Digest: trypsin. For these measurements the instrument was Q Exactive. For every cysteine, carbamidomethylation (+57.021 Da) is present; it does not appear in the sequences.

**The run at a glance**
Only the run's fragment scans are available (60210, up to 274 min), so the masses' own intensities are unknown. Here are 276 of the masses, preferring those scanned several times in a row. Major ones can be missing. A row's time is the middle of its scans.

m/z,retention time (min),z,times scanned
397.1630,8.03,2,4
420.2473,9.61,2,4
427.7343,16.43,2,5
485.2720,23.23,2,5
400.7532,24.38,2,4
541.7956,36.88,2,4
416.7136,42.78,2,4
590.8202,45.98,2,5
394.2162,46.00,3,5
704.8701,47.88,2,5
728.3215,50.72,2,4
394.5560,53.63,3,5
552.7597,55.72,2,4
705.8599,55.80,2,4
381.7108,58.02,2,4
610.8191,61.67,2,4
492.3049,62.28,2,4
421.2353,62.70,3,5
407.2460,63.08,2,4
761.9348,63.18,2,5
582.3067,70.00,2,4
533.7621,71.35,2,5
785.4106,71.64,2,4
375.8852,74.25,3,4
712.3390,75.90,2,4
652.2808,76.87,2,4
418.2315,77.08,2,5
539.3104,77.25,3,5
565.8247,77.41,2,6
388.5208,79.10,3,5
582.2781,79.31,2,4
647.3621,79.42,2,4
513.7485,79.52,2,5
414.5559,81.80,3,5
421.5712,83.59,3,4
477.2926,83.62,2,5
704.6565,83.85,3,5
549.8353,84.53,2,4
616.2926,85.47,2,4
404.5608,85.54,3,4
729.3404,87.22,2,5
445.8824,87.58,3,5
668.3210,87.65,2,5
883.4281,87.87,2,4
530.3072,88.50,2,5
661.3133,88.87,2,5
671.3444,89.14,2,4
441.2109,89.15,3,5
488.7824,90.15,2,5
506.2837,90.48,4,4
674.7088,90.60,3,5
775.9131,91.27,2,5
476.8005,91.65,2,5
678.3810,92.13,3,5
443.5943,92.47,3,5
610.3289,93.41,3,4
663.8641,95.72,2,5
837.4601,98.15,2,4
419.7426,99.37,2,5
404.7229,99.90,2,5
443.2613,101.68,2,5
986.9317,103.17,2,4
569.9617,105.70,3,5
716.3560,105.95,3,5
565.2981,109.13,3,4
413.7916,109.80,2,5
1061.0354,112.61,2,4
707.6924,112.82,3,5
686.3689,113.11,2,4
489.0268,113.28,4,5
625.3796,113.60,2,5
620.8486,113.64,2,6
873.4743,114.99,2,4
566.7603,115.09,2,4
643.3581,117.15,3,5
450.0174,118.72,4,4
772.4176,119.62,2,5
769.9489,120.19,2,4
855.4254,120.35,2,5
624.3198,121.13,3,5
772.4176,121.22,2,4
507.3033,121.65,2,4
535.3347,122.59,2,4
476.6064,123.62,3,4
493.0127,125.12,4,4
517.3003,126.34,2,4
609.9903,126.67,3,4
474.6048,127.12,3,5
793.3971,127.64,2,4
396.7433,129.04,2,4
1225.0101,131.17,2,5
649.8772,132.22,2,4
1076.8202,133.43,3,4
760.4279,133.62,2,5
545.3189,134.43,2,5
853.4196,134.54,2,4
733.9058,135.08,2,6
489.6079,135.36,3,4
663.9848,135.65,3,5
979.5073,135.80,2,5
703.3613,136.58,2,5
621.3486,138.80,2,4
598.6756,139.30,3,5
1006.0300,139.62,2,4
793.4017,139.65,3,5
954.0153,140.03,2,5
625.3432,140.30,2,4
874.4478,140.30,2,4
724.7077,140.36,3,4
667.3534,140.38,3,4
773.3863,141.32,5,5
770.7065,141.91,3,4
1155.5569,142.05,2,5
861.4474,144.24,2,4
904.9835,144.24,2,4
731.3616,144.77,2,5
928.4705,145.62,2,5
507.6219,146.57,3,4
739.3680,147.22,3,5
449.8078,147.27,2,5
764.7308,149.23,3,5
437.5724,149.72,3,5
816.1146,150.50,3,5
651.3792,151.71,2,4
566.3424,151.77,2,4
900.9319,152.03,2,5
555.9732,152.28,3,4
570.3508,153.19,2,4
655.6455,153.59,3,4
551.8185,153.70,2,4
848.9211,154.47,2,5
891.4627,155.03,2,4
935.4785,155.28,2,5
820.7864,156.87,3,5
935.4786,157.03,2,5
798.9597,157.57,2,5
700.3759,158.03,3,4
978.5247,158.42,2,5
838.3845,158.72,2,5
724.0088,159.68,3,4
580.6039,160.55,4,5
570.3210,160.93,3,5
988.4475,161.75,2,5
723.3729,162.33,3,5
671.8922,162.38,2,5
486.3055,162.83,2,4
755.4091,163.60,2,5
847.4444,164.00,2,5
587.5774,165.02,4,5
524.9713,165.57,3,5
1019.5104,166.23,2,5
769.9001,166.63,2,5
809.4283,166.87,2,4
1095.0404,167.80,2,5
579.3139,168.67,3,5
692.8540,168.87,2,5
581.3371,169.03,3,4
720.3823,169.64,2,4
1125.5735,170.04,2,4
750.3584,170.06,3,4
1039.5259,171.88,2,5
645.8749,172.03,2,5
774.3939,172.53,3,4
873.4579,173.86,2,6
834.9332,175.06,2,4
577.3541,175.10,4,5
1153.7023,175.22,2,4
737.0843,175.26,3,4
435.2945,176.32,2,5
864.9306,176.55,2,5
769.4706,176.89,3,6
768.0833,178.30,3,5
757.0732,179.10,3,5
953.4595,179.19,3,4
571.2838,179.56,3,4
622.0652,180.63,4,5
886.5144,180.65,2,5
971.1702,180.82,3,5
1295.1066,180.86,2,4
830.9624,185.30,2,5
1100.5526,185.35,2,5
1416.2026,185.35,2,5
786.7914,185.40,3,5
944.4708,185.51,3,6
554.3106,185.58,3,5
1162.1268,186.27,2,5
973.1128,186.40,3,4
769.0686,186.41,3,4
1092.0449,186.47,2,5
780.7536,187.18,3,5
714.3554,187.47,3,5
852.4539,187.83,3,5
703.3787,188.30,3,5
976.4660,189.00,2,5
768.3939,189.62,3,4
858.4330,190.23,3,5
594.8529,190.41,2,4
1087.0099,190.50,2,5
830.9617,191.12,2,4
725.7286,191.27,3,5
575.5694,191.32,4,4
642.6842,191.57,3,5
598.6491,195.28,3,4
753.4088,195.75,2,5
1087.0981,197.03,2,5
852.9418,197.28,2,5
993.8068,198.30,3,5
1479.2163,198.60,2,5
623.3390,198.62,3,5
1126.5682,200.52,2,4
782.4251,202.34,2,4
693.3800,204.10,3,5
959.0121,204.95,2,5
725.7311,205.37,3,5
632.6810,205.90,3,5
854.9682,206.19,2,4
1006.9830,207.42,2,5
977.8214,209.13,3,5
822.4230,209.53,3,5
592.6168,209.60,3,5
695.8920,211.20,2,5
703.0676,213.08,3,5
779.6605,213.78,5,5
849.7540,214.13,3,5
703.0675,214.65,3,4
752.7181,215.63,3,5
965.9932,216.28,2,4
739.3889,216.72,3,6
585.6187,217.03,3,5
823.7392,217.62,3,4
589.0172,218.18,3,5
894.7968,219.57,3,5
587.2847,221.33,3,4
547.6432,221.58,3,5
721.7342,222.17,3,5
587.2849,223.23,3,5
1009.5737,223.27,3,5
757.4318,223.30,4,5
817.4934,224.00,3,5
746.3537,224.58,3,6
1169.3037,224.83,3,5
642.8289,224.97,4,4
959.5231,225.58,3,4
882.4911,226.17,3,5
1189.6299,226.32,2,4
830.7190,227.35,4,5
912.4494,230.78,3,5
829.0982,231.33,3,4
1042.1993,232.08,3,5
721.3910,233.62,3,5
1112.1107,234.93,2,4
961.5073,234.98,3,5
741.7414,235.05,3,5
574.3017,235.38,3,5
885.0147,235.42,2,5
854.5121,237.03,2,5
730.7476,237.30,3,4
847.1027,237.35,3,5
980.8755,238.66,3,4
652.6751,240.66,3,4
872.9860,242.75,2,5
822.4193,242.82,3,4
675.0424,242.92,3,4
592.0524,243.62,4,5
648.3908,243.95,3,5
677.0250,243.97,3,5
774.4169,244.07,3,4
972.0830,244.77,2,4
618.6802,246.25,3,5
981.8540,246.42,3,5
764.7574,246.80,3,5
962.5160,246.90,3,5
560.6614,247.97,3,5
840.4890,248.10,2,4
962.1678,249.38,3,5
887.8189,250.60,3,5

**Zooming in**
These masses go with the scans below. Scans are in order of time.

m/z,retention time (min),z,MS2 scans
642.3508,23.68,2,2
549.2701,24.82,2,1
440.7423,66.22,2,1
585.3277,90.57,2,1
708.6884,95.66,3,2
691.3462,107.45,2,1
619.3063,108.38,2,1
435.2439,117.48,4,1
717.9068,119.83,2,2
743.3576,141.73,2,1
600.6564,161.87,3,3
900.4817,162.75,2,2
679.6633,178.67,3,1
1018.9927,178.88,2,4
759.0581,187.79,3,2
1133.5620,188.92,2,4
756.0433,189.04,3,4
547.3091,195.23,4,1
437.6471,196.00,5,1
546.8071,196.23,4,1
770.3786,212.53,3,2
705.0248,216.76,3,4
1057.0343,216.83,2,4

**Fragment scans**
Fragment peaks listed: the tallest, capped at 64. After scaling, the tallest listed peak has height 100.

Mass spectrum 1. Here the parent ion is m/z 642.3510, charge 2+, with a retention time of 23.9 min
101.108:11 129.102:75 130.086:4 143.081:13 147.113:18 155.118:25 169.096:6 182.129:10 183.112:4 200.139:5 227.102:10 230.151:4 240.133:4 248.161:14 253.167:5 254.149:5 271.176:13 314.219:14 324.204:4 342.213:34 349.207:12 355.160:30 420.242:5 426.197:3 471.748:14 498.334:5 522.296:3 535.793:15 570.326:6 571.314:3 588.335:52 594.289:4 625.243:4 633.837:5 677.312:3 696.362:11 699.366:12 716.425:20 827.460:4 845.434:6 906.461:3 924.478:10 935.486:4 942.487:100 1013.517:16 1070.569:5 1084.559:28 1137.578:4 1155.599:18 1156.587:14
Leading candidate: KAAATAAASGE[Methyl]PPK [0.20]; alternatively KAAAASRQHSTR [0.15]; alternatively none of these [0.65]
Peak identities (first sequence):
* 101.108 = a(1)
* 129.102 = y(1)-H2O
* 130.086 = y(1)-NH3
* 143.081 = AA internal
* 147.113 = y(1)
* 182.129 = b(2)-H2O
* 183.112 = b(2)-NH3
* 200.139 = b(2)
* 253.167 = b(3)-H2O
* 254.149 = b(3)-NH3
* 271.176 = b(3)
* 314.219 = a(4)
* 324.204 = b(4)-H2O
* 342.213 = b(4)
* 471.748 = y(10)²⁺
* 633.837 = precursor-NH3²⁺
* 699.366 = y(7)
* 924.478 = y(10)-H2O
* 942.487 = y(10)
* 1013.517 = y(11)
* 1084.559 = y(12)
* 1155.599 = y(13)

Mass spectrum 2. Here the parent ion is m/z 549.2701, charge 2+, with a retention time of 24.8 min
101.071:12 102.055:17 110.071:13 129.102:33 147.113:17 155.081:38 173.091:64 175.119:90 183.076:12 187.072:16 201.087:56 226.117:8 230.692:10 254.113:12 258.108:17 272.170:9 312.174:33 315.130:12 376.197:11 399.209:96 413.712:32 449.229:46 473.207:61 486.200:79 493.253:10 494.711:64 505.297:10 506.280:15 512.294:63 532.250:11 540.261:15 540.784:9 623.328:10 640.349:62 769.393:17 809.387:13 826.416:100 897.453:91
Leading candidate: EAAGEQLSHR [0.99]
Peak identities:
* 101.071 = Imm-Q
* 102.055 = a(1)
* 110.071 = Imm-H
* 173.091 = a(2)
* 175.119 = y(1)
* 183.076 = b(2)-H2O
* 187.072 = GE internal
* 201.087 = b(2)
* 254.113 = b(3)-H2O
* 258.108 = EQ internal
* 312.174 = y(2)
* 315.130 = GEQ internal
* 376.197 = y(6)-H2O²⁺
* 399.209 = y(3)
* 413.712 = y(7)²⁺
* 449.229 = y(8)²⁺
* 512.294 = y(4)
* 540.261 = precursor-H2O²⁺
* 623.328 = y(5)-NH3
* 640.349 = y(5)
* 769.393 = y(6)
* 809.387 = y(7)-NH3
* 826.416 = y(7)
* 897.453 = y(8)

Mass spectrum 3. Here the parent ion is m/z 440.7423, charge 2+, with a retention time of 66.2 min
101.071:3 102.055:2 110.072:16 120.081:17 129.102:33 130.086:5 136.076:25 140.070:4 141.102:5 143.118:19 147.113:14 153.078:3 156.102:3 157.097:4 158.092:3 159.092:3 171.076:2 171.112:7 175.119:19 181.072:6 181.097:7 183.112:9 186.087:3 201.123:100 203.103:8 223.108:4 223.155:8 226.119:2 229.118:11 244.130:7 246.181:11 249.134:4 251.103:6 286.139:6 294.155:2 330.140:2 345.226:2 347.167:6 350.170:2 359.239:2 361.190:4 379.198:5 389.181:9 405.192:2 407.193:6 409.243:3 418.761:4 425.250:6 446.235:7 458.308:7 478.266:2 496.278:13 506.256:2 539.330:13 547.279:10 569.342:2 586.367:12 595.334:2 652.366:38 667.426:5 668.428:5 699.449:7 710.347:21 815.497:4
Leading candidate: DLGVSYVK [0.95]
Peak identities:
* 129.102 = y(1)-H2O
* 130.086 = y(1)-NH3
* 136.076 = Imm-Y
* 147.113 = y(1)
* 201.123 = a(2)
* 226.119 = GVS-H2O internal
* 229.118 = b(2)
* 244.130 = GVS internal
* 246.181 = y(2)
* 286.139 = b(3)
* 350.170 = VSY internal
* 407.193 = GVSY internal
* 409.243 = y(3)
* 478.266 = y(4)-H2O
* 496.278 = y(4)
* 652.366 = y(6)

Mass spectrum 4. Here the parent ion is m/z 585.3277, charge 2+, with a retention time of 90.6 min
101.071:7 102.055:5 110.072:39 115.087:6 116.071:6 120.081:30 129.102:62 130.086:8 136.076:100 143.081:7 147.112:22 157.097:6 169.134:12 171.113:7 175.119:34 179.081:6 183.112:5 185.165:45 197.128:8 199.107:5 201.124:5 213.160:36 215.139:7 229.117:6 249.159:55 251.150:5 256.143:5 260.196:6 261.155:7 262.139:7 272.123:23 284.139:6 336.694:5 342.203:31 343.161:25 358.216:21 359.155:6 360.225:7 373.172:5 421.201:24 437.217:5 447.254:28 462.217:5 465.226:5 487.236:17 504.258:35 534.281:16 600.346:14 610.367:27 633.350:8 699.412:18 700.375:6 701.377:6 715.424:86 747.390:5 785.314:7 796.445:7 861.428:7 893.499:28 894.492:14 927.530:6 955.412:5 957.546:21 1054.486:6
Leading candidate: no peptide assigned

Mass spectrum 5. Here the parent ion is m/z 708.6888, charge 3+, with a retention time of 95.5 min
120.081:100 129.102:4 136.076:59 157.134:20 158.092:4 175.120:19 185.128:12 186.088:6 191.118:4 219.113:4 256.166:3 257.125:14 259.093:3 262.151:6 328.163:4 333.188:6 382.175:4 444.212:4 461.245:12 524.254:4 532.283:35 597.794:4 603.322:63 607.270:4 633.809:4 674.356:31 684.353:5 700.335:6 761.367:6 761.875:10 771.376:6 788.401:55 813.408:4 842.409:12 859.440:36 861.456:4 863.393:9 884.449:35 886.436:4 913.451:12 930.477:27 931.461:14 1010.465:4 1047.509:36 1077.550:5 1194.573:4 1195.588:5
Leading candidate: ALAGQKDEAYFAANAAAQASR [0.99]
Peak identities:
* 120.081 = Imm-F
* 136.076 = Imm-Y
* 157.134 = a(2)
* 158.092 = y(1)-NH3
* 175.120 = y(1)
* 185.128 = b(2)
* 186.088 = GQ internal
* 191.118 = FA-CO internal
* 219.113 = FA internal
* 256.166 = b(3)
* 257.125 = AGQ internal
* 262.151 = y(2)
* 328.163 = AANA internal
* 333.188 = y(3)
* 382.175 = AYF internal
* 444.212 = KDEA internal
* 461.245 = y(4)
* 524.254 = b(10)²⁺
* 532.283 = y(5)
* 597.794 = b(11)²⁺
* 603.322 = y(6)
* 674.356 = y(7)
* 761.367 = b(15)²⁺
* 761.875 = b(15)²⁺ iso1
* 771.376 = y(8)-NH3
* 788.401 = y(8)
* 813.408 = b(8)
* 842.409 = y(16)²⁺
* 859.440 = y(9)
* 884.449 = b(9)
* 913.451 = y(10)-NH3
* 930.477 = y(10)
* 1047.509 = b(10)
* 1077.550 = y(11)
* 1194.573 = b(11)

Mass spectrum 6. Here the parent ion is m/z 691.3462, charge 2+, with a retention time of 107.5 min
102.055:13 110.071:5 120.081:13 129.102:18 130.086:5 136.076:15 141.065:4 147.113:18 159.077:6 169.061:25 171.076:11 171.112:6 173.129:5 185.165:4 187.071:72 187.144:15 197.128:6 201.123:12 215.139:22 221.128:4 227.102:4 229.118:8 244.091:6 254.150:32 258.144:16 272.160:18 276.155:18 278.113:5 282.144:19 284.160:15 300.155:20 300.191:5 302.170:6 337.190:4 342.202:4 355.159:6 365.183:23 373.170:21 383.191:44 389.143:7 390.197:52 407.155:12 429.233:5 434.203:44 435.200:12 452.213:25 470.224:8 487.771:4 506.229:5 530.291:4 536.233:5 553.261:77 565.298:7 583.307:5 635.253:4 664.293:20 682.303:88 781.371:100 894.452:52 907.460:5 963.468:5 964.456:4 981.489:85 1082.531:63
Leading candidate: EGLTSLVEYNEK [0.99]
Peak identities:
* 102.055 = a(1)
* 129.102 = y(1)-H2O
* 130.086 = y(1)-NH3
* 136.076 = Imm-Y
* 147.113 = y(1)
* 159.077 = a(2)
* 169.061 = b(2)-H2O
* 171.112 = GL internal
* 173.129 = SL-CO internal
* 187.071 = b(2)
* 187.144 = LT-CO internal
* 197.128 = LT-H2O internal
* 201.123 = SL internal
* 215.139 = LT internal
* 229.118 = VE internal
* 244.091 = NE internal
* 258.144 = y(2)-H2O
* 272.160 = a(3)
* 276.155 = y(2)
* 278.113 = YN internal
* 282.144 = b(3)-H2O
* 284.160 = LTS-H2O internal
* 300.155 = b(3)
* 300.191 = SLV internal
* 302.170 = LTS internal
* 342.202 = LVE internal
* 373.170 = y(3)-NH3
* 383.191 = b(4)-H2O
* 389.143 = EYN-H2O internal
* 390.197 = y(3)
* 407.155 = EYN internal
* 429.233 = SLVE internal
* 470.224 = b(5)-H2O
* 536.233 = y(4)-NH3
* 553.261 = y(4)
* 583.307 = b(6)-H2O
* 664.293 = y(5)-H2O
* 682.303 = y(5)
* 781.371 = y(6)
* 894.452 = y(7)
* 963.468 = y(8)-H2O
* 964.456 = y(8)-NH3
* 981.489 = y(8)
* 1082.531 = y(9)

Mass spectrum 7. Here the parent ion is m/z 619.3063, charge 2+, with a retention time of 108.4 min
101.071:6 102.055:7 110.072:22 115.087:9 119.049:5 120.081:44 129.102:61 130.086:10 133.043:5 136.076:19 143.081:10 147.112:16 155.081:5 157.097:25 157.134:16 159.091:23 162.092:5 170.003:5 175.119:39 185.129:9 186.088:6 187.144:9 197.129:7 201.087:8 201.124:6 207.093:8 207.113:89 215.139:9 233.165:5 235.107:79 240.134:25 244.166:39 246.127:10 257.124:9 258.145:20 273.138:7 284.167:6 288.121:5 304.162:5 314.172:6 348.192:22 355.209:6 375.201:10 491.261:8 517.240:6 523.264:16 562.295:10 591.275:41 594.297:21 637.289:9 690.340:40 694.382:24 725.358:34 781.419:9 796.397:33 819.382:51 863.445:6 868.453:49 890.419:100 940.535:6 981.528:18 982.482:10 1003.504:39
Leading candidate: SFLAEVSEAER [0.99]
Peak identities:
* 102.055 = Imm-E
* 120.081 = Imm-F
* 157.134 = LA-CO internal
* 175.119 = y(1)
* 185.129 = LA internal
* 201.087 = AE internal
* 207.113 = a(2)
* 235.107 = b(2)
* 288.121 = SEA internal
* 304.162 = y(2)
* 314.172 = LAE internal
* 348.192 = b(3)
* 375.201 = y(3)
* 591.275 = y(5)
* 690.340 = y(6)
* 819.382 = y(7)
* 890.419 = y(8)
* 1003.504 = y(9)

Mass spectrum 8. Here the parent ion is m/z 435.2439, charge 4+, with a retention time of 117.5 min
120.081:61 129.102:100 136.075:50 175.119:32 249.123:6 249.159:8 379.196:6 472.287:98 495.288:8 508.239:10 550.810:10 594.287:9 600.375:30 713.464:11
Leading candidate: SKYELQEFLKPSLR [0.99]
Peak identities:
* 120.081 = Imm-F
* 136.075 = Imm-Y
* 175.119 = y(1)
* 379.196 = b(3)
* 472.287 = y(4)
* 495.288 = y(8)²⁺
* 508.239 = b(4)
* 550.810 = y(9)-NH3²⁺
* 600.375 = y(5)
* 713.464 = y(6)

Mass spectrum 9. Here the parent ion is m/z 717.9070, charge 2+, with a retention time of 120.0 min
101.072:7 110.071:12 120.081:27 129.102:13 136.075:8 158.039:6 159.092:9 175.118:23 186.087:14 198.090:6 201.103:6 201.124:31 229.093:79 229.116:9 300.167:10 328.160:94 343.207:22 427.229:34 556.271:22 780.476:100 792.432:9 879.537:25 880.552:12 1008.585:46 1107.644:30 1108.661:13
Leading candidate: not identified

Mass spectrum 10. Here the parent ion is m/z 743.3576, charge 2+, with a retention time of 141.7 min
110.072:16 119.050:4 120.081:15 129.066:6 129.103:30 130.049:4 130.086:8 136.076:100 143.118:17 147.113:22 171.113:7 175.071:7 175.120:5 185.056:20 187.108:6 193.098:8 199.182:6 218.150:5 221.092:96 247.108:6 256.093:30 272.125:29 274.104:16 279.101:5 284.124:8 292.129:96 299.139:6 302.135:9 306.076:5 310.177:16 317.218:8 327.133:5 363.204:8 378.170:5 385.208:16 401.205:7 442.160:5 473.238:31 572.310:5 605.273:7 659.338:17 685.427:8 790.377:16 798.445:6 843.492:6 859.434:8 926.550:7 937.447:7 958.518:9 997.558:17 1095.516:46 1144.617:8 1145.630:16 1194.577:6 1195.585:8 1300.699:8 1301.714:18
Leading candidate: YGAVGTFMSVYYK [0.99]
Peak identities:
* 120.081 = Imm-F
* 129.066 = GA internal
* 129.103 = y(1)-H2O
* 130.086 = y(1)-NH3
* 136.076 = Imm-Y
* 143.118 = AV-CO internal
* 147.113 = y(1)
* 171.113 = AV internal
* 187.108 = SV internal
* 193.098 = a(2)
* 221.092 = b(2)
* 292.129 = b(3)
* 299.139 = YY-CO internal
* 310.177 = y(2)
* 327.133 = YY internal
* 473.238 = y(3)
* 572.310 = y(4)
* 659.338 = y(5)
* 790.377 = y(6)
* 937.447 = y(7)
* 1095.516 = y(9)
* 1194.577 = y(10)
* 1195.585 = y(10) iso1

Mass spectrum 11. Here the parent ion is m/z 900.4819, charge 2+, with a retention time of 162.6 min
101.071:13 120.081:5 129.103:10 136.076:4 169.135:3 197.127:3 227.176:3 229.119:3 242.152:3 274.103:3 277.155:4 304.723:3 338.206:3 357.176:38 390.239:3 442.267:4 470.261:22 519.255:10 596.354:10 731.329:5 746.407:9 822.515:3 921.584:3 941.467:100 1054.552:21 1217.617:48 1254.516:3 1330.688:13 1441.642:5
Leading candidate: LDQLIYIPLPDEQSR [0.99]
Peak identities:
* 101.071 = Imm-Q
* 136.076 = Imm-Y
* 227.176 = LI internal
* 229.119 = b(2)
* 242.152 = QL internal
* 277.155 = IY internal
* 357.176 = b(3)
* 390.239 = LIY internal
* 442.267 = a(4)
* 470.261 = b(4)
* 519.255 = y(4)
* 731.329 = y(6)
* 746.407 = b(6)
* 941.467 = y(8)
* 1054.552 = y(9)
* 1217.617 = y(10)
* 1330.688 = y(11)

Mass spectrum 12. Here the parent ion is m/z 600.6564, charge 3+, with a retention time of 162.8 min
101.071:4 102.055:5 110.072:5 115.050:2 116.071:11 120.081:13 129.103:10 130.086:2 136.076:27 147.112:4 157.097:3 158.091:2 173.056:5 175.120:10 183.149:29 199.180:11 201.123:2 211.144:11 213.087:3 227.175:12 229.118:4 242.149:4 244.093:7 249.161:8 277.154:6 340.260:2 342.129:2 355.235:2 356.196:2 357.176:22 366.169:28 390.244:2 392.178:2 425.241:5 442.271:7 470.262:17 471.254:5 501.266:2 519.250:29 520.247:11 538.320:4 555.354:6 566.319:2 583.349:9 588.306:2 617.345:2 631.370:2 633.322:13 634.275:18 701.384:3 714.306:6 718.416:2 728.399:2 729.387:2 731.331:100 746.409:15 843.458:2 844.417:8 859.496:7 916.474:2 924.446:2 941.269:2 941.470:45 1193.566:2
Same neutral mass as scan 11, at another charge and at about the same time. Shared peaks include scan 11's b(2), b(3), b(4), b(6), y(4), y(6) and y(8).
Leading candidate: LDQLIYIPLPDEQSR [0.99]
Peak identities:
* 101.071 = Imm-Q
* 102.055 = Imm-E
* 136.076 = Imm-Y
* 158.091 = y(1)-NH3
* 175.120 = y(1)
* 183.149 = IP-CO internal
* 199.180 = LI-CO internal
* 201.123 = a(2)
* 211.144 = IP internal
* 213.087 = PD internal
* 227.175 = LI internal
* 229.118 = b(2)
* 242.149 = QL internal
* 244.093 = DQ internal
* 249.161 = IY-CO internal
* 277.154 = IY internal
* 342.129 = PDE internal
* 355.235 = QLI internal
* 357.176 = b(3)
* 366.169 = y(6)²⁺
* 470.262 = b(4)
* 519.250 = y(4)
* 555.354 = a(5)
* 566.319 = b(5)-NH3
* 583.349 = b(5)
* 634.275 = y(5)
* 714.306 = y(6)-NH3
* 718.416 = a(6)
* 728.399 = b(6)-H2O
* 729.387 = b(6)-NH3
* 731.331 = y(6)
* 746.409 = b(6)
* 844.417 = y(7)
* 859.496 = b(7)
* 924.446 = y(8)-NH3
* 941.470 = y(8)

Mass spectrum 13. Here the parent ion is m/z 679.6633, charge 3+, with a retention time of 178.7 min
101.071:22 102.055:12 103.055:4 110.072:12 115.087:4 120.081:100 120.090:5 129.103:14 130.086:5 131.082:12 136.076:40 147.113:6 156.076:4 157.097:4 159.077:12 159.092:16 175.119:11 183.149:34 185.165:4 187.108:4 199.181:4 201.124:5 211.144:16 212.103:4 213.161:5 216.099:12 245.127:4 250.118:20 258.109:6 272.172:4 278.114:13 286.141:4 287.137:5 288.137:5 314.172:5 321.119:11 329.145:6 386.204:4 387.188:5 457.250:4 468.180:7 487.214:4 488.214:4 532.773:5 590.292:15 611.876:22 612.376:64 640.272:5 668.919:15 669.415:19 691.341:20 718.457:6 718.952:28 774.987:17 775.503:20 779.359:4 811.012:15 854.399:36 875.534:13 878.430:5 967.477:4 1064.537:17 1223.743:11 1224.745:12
Leading candidate: NYSQFVSFPIYTWQEK [0.99]
Peak identities:
* 101.071 = Imm-Q
* 102.055 = Imm-E
* 120.081 = Imm-F
* 129.103 = y(1)-H2O
* 130.086 = y(1)-NH3
* 136.076 = Imm-Y
* 147.113 = y(1)
* 159.092 = Imm-W
* 250.118 = a(2)
* 278.114 = b(2)
* 287.137 = y(4)-NH3²⁺
* 386.204 = y(3)-H2O
* 387.188 = y(3)-NH3
* 532.773 = y(8)²⁺
* 590.292 = y(4)
* 640.272 = b(5)
* 691.341 = y(5)
* 854.399 = y(6)
* 967.477 = y(7)
* 1064.537 = y(8)

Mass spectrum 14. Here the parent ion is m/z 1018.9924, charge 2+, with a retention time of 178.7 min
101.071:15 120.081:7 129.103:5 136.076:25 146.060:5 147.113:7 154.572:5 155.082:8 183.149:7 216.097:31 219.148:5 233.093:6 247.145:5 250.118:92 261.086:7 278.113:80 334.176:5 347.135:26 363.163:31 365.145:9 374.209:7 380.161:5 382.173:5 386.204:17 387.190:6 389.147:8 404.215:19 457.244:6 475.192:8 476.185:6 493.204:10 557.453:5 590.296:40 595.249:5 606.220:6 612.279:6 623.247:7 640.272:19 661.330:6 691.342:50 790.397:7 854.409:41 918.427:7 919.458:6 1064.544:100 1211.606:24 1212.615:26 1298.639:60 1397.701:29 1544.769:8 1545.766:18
The same neutral mass as scan 13, in a different charge state and at about the same time. The peaks in common include that scan's b(2), b(5), y(1), y(4), y(5), y(6) and y(8).
Leading candidate: NYSQFVSFPIYTWQEK [0.99]
Peak identities:
* 101.071 = Imm-Q
* 120.081 = Imm-F
* 129.103 = y(1)-H2O
* 136.076 = Imm-Y
* 147.113 = y(1)
* 216.097 = SQ internal
* 219.148 = FV-CO internal
* 247.145 = FV internal
* 250.118 = a(2)
* 261.086 = b(2)-NH3
* 278.113 = b(2)
* 334.176 = FVS internal
* 347.135 = b(3)-H2O
* 363.163 = SQF internal
* 365.145 = b(3)
* 374.209 = PIY internal
* 386.204 = y(3)-H2O
* 387.190 = y(3)-NH3
* 404.215 = y(3)
* 475.192 = b(4)-H2O
* 476.185 = b(4)-NH3
* 493.204 = b(4)
* 590.296 = y(4)
* 612.279 = a(5)
* 623.247 = b(5)-NH3
* 640.272 = b(5)
* 661.330 = PIYTW internal
* 691.342 = y(5)
* 854.409 = y(6)
* 1064.544 = y(8)
* 1211.606 = y(9)
* 1212.615 = y(9) iso1
* 1298.639 = y(10)
* 1397.701 = y(11)
* 1544.769 = y(12)

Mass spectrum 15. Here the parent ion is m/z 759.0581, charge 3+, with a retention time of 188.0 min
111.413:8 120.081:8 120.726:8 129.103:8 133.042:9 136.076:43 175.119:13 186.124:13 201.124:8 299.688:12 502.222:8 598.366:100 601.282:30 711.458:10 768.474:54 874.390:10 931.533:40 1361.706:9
Leading candidate: NVCQVCLLDLEYGLPVQVR [0.90]
Peak identities:
* 133.042 = Imm-C(cam)
* 136.076 = Imm-Y
* 175.119 = y(1)
* 186.124 = a(2)
* 299.688 = y(5)²⁺
* 598.366 = y(5)
* 601.282 = b(5)
* 711.458 = y(6)
* 768.474 = y(7)
* 874.390 = b(7)
* 931.533 = y(8)

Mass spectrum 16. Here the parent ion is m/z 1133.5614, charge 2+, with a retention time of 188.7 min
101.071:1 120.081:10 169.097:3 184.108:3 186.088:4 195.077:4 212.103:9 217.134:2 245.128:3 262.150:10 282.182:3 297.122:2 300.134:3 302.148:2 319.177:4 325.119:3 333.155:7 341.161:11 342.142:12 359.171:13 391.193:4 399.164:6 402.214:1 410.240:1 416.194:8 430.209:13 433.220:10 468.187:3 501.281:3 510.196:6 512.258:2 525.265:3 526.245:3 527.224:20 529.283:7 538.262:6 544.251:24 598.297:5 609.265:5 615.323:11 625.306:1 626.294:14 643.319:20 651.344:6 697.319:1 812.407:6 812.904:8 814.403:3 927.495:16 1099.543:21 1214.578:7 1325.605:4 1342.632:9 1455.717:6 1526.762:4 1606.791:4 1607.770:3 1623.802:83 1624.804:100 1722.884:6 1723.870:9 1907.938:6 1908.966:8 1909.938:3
Leading candidate: NPFGQVPAFEDGDLKLFESR [0.99]
Peak identities:
* 101.071 = Imm-Q
* 120.081 = Imm-F
* 169.097 = PA internal
* 184.108 = a(2)
* 186.088 = GQ internal
* 195.077 = b(2)-NH3
* 212.103 = b(2)
* 245.128 = y(2)-NH3
* 262.150 = y(2)
* 302.148 = PFG internal
* 333.155 = FGQ internal
* 341.161 = b(3)-H2O
* 342.142 = b(3)-NH3
* 359.171 = b(3)
* 391.193 = y(3)
* 399.164 = b(4)-NH3
* 416.194 = b(4)
* 430.209 = PFGQ internal
* 526.245 = b(5)-H2O
* 527.224 = b(5)-NH3
* 538.262 = y(4)
* 544.251 = b(5)
* 615.323 = a(6)
* 625.306 = b(6)-H2O
* 626.294 = b(6)-NH3
* 643.319 = b(6)
* 651.344 = y(5)
* 812.407 = y(14)²⁺
* 812.904 = y(14)²⁺ iso1
* 1455.717 = y(12)
* 1526.762 = y(13)
* 1606.791 = y(14)-NH3
* 1623.802 = y(14)
* 1624.804 = y(14) iso1
* 1722.884 = y(15)
* 1907.938 = y(17)

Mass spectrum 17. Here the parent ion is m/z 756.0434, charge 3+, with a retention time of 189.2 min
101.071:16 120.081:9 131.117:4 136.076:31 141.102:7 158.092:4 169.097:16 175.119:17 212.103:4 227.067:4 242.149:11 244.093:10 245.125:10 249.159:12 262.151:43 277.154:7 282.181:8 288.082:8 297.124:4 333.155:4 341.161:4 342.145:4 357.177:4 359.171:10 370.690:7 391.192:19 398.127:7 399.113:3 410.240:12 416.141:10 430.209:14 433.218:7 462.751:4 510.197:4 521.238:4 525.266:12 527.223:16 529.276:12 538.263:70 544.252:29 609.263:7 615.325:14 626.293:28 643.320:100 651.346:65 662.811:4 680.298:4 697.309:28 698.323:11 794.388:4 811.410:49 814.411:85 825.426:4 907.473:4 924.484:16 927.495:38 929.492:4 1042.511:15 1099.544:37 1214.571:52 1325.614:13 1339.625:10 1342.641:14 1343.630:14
The same neutral mass as scan 16, in a different charge state and at about the same time. The peaks in common include that scan's b(2), b(3), b(5), b(6), y(2), y(3), y(4) and y(5).
Leading candidate: NPFGQVPAFEDGDLKLFESR [0.99]
Peak identities:
* 101.071 = Imm-Q
* 120.081 = Imm-F
* 141.102 = PA-CO internal
* 158.092 = y(1)-NH3
* 169.097 = PA internal
* 175.119 = y(1)
* 212.103 = b(2)
* 245.125 = y(2)-NH3
* 262.151 = y(2)
* 288.082 = DGD internal
* 333.155 = FGQ internal
* 341.161 = b(3)-H2O
* 342.145 = b(3)-NH3
* 359.171 = b(3)
* 391.192 = y(3)
* 430.209 = PFGQ internal
* 521.238 = y(4)-NH3
* 527.223 = b(5)-NH3
* 529.276 = PFGQV internal
* 538.263 = y(4)
* 544.252 = b(5)
* 615.325 = a(6)
* 626.293 = b(6)-NH3
* 643.320 = b(6)
* 651.346 = y(5)
* 794.388 = b(8)-NH3
* 811.410 = b(8)

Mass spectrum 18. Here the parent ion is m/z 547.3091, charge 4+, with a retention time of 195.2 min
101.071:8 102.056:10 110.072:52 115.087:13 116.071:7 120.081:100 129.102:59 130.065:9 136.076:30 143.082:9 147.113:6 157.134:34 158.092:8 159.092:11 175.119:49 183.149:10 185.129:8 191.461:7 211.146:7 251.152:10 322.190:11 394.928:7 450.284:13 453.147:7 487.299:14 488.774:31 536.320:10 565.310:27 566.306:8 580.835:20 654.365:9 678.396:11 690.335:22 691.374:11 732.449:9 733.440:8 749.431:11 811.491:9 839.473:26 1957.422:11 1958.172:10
Leading candidate: FDRPPLLHLAFQALDKFR picked at isotope +2 [0.99]
Peak identities:
* 101.071 = Imm-Q
* 110.072 = Imm-H
* 120.081 = Imm-F
* 157.134 = LA-CO internal
* 158.092 = y(1)-NH3
* 175.119 = y(1)
* 183.149 = PL-CO internal
* 185.129 = LA internal
* 211.146 = PL internal
* 251.152 = LH internal
* 322.190 = y(2)
* 450.284 = y(3)
* 488.774 = b(8)²⁺
* 565.310 = y(4)
* 580.835 = b(10)²⁺
* 654.365 = b(11)²⁺
* 678.396 = y(5)
* 749.431 = y(6)
* 839.473 = b(7)

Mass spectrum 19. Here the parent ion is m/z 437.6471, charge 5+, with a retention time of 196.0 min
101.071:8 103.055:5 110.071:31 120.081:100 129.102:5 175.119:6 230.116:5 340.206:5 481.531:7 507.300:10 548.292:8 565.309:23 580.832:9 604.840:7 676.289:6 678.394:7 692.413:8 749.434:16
Leading candidate: FDRPPLLHLAFQALDKFR [0.90]
Peak identities:
* 101.071 = Imm-Q
* 110.071 = Imm-H
* 120.081 = Imm-F
* 175.119 = y(1)
* 548.292 = y(9)²⁺
* 565.309 = y(4)
* 580.832 = b(10)²⁺
* 604.840 = y(10)²⁺
* 678.394 = y(5)
* 749.434 = y(6)

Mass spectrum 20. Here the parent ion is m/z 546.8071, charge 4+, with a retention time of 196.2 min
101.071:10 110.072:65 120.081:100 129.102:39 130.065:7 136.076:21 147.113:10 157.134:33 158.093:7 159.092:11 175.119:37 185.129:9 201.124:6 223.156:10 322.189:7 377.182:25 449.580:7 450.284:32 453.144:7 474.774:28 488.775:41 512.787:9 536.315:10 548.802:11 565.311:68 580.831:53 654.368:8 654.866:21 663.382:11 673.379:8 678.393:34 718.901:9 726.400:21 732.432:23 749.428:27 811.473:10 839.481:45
Same neutral mass as scan 19, at another charge and at about the same time. The peaks in common include that scan's b(10)²⁺, y(1), y(4), y(5) and y(6).
Leading candidate: FDRPPLLHLAFQALDKFR [0.99]
Peak identities:
* 101.071 = Imm-Q
* 110.072 = Imm-H
* 120.081 = Imm-F
* 157.134 = LA-CO internal
* 158.093 = y(1)-NH3
* 175.119 = y(1)
* 185.129 = LA internal
* 322.189 = y(2)
* 450.284 = y(3)
* 488.775 = b(8)²⁺
* 512.787 = y(8)²⁺
* 536.315 = b(9)-H2O²⁺
* 565.311 = y(4)
* 580.831 = b(10)²⁺
* 654.368 = b(11)²⁺
* 673.379 = y(11)²⁺
* 678.393 = y(5)
* 726.400 = b(6)
* 749.428 = y(6)
* 839.481 = b(7)

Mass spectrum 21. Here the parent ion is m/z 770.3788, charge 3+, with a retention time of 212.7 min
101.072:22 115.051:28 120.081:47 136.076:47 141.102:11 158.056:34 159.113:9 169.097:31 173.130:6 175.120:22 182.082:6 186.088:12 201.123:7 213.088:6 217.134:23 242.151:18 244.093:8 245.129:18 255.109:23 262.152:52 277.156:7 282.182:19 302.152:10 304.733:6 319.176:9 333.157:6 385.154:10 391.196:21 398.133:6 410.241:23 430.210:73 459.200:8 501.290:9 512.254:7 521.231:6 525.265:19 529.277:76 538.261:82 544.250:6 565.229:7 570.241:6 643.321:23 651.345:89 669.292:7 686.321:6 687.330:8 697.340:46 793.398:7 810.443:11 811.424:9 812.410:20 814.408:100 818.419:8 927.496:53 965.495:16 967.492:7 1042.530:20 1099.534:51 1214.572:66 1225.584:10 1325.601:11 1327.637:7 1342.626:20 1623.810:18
Leading candidate: [Carbamyl]-NPFGQVPAFEDGDLKLFESR [0.35]; alternatively none of these [0.65]
Peak identities:
* 101.072 = Imm-Q
* 120.081 = Imm-F
* 158.056 = b(1)
* 175.120 = y(1)
* 245.129 = y(2)-NH3
* 255.109 = b(2)
* 262.152 = y(2)
* 302.152 = PFG internal
* 333.157 = FGQ internal
* 385.154 = b(3)-NH3
* 391.196 = y(3)
* 430.210 = PFGQ internal
* 459.200 = b(4)
* 521.231 = y(4)-NH3
* 529.277 = PFGQV internal
* 538.261 = y(4)
* 570.241 = b(5)-NH3
* 651.345 = y(5)
* 669.292 = b(6)-NH3
* 686.321 = b(6)
* 812.410 = y(14)²⁺
* 1623.810 = y(14)

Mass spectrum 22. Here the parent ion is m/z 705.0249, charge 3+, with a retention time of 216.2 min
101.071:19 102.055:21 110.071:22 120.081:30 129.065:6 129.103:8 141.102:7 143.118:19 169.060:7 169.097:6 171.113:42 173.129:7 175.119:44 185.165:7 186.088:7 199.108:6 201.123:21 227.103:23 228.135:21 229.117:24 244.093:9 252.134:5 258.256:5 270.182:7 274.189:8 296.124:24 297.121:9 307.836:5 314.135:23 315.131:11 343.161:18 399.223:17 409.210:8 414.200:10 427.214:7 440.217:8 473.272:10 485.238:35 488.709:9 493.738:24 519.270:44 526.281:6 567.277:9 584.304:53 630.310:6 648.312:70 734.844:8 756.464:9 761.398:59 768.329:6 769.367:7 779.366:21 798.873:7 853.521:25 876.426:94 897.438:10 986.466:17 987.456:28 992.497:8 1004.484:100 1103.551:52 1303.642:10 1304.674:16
Leading candidate: VAVEGQPESIVQDIENMVR [0.99]
Peak identities:
* 101.071 = Imm-Q
* 102.055 = Imm-E
* 143.118 = a(2)
* 171.113 = b(2)
* 173.129 = SI-CO internal
* 175.119 = y(1)
* 186.088 = GQ internal
* 199.108 = PE-CO internal
* 201.123 = SI internal
* 227.103 = PE internal
* 228.135 = VQ internal
* 229.117 = VE internal
* 244.093 = QD internal
* 270.182 = b(3)
* 274.189 = y(2)
* 296.124 = PES-H2O internal
* 297.121 = EGQ-H2O internal
* 314.135 = PES internal
* 315.131 = EGQ internal
* 343.161 = VQD internal
* 399.223 = b(4)
* 414.200 = VEGQ internal
* 493.738 = y(8)-H2O²⁺
* 519.270 = y(4)
* 567.277 = b(6)-NH3
* 584.304 = b(6)
* 630.310 = y(5)-H2O
* 648.312 = y(5)
* 761.398 = y(6)
* 876.426 = y(7)
* 897.438 = b(9)
* 986.466 = y(8)-H2O
* 987.456 = y(8)-NH3
* 992.497 = b(10)-H2O
* 1004.484 = y(8)
* 1103.551 = y(9)

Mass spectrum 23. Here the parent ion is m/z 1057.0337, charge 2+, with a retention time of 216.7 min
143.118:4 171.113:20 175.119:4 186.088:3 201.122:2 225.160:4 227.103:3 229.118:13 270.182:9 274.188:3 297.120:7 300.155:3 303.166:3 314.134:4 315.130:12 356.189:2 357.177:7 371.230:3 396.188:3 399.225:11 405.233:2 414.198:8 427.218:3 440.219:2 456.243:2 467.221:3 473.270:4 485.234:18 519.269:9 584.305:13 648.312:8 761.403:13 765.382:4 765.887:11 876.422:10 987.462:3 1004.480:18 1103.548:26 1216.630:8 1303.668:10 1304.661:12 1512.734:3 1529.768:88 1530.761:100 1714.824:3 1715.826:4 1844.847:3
The same neutral mass as scan 22, in a different charge state and at about the same time. Recurring here: that scan's y(1), y(2), y(4), y(5), y(6), y(7), y(8) and y(9).
Leading candidate: VAVEGQPESIVQDIENMVR [0.99]
Peak identities:
* 143.118 = a(2)
* 171.113 = b(2)
* 175.119 = y(1)
* 186.088 = GQ internal
* 201.122 = SI internal
* 227.103 = PE internal
* 229.118 = VE internal
* 270.182 = b(3)
* 274.188 = y(2)
* 297.120 = EGQ-H2O internal
* 300.155 = AVE internal
* 314.134 = PES internal
* 315.130 = EGQ internal
* 357.177 = QDI internal
* 371.230 = a(4)
* 399.225 = b(4)
* 405.233 = y(3)
* 414.198 = VEGQ internal
* 427.218 = PESI internal
* 456.243 = b(5)
* 519.269 = y(4)
* 584.305 = b(6)
* 648.312 = y(5)
* 761.403 = y(6)
* 765.382 = y(13)²⁺
* 876.422 = y(7)
* 987.462 = y(8)-NH3
* 1004.480 = y(8)
* 1103.548 = y(9)
* 1216.630 = y(10)
* 1303.668 = y(11)
* 1304.661 = y(11) iso1
* 1512.734 = y(13)-NH3
* 1529.768 = y(13)
* 1530.761 = y(13) iso1
* 1714.824 = y(15)
* 1715.826 = y(15) iso1

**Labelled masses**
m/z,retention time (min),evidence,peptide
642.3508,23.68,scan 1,KAAATAAASGE[Methyl]PPK (only a guess)
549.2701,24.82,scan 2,EAAGEQLSHR
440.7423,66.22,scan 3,DLGVSYVK
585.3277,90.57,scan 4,unknown
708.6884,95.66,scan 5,ALAGQKDEAYFAANAAAQASR
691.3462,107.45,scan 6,EGLTSLVEYNEK
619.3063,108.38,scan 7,SFLAEVSEAER
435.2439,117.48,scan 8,SKYELQEFLKPSLR
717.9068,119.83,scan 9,unknown
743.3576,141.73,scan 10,YGAVGTFMSVYYK
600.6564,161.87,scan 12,LDQLIYIPLPDEQSR
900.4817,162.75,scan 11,LDQLIYIPLPDEQSR
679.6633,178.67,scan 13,NYSQFVSFPIYTWQEK
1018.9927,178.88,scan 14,NYSQFVSFPIYTWQEK
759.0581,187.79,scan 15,NVCQVCLLDLEYGLPVQVR
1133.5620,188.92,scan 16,NPFGQVPAFEDGDLKLFESR
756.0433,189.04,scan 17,NPFGQVPAFEDGDLKLFESR
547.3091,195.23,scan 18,FDRPPLLHLAFQALDKFR picked at isotope +2
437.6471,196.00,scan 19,FDRPPLLHLAFQALDKFR
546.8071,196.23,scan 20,FDRPPLLHLAFQALDKFR
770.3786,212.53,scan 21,[Carbamyl]-NPFGQVPAFEDGDLKLFESR (only a guess)
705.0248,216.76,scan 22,VAVEGQPESIVQDIENMVR
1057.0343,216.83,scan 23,VAVEGQPESIVQDIENMVR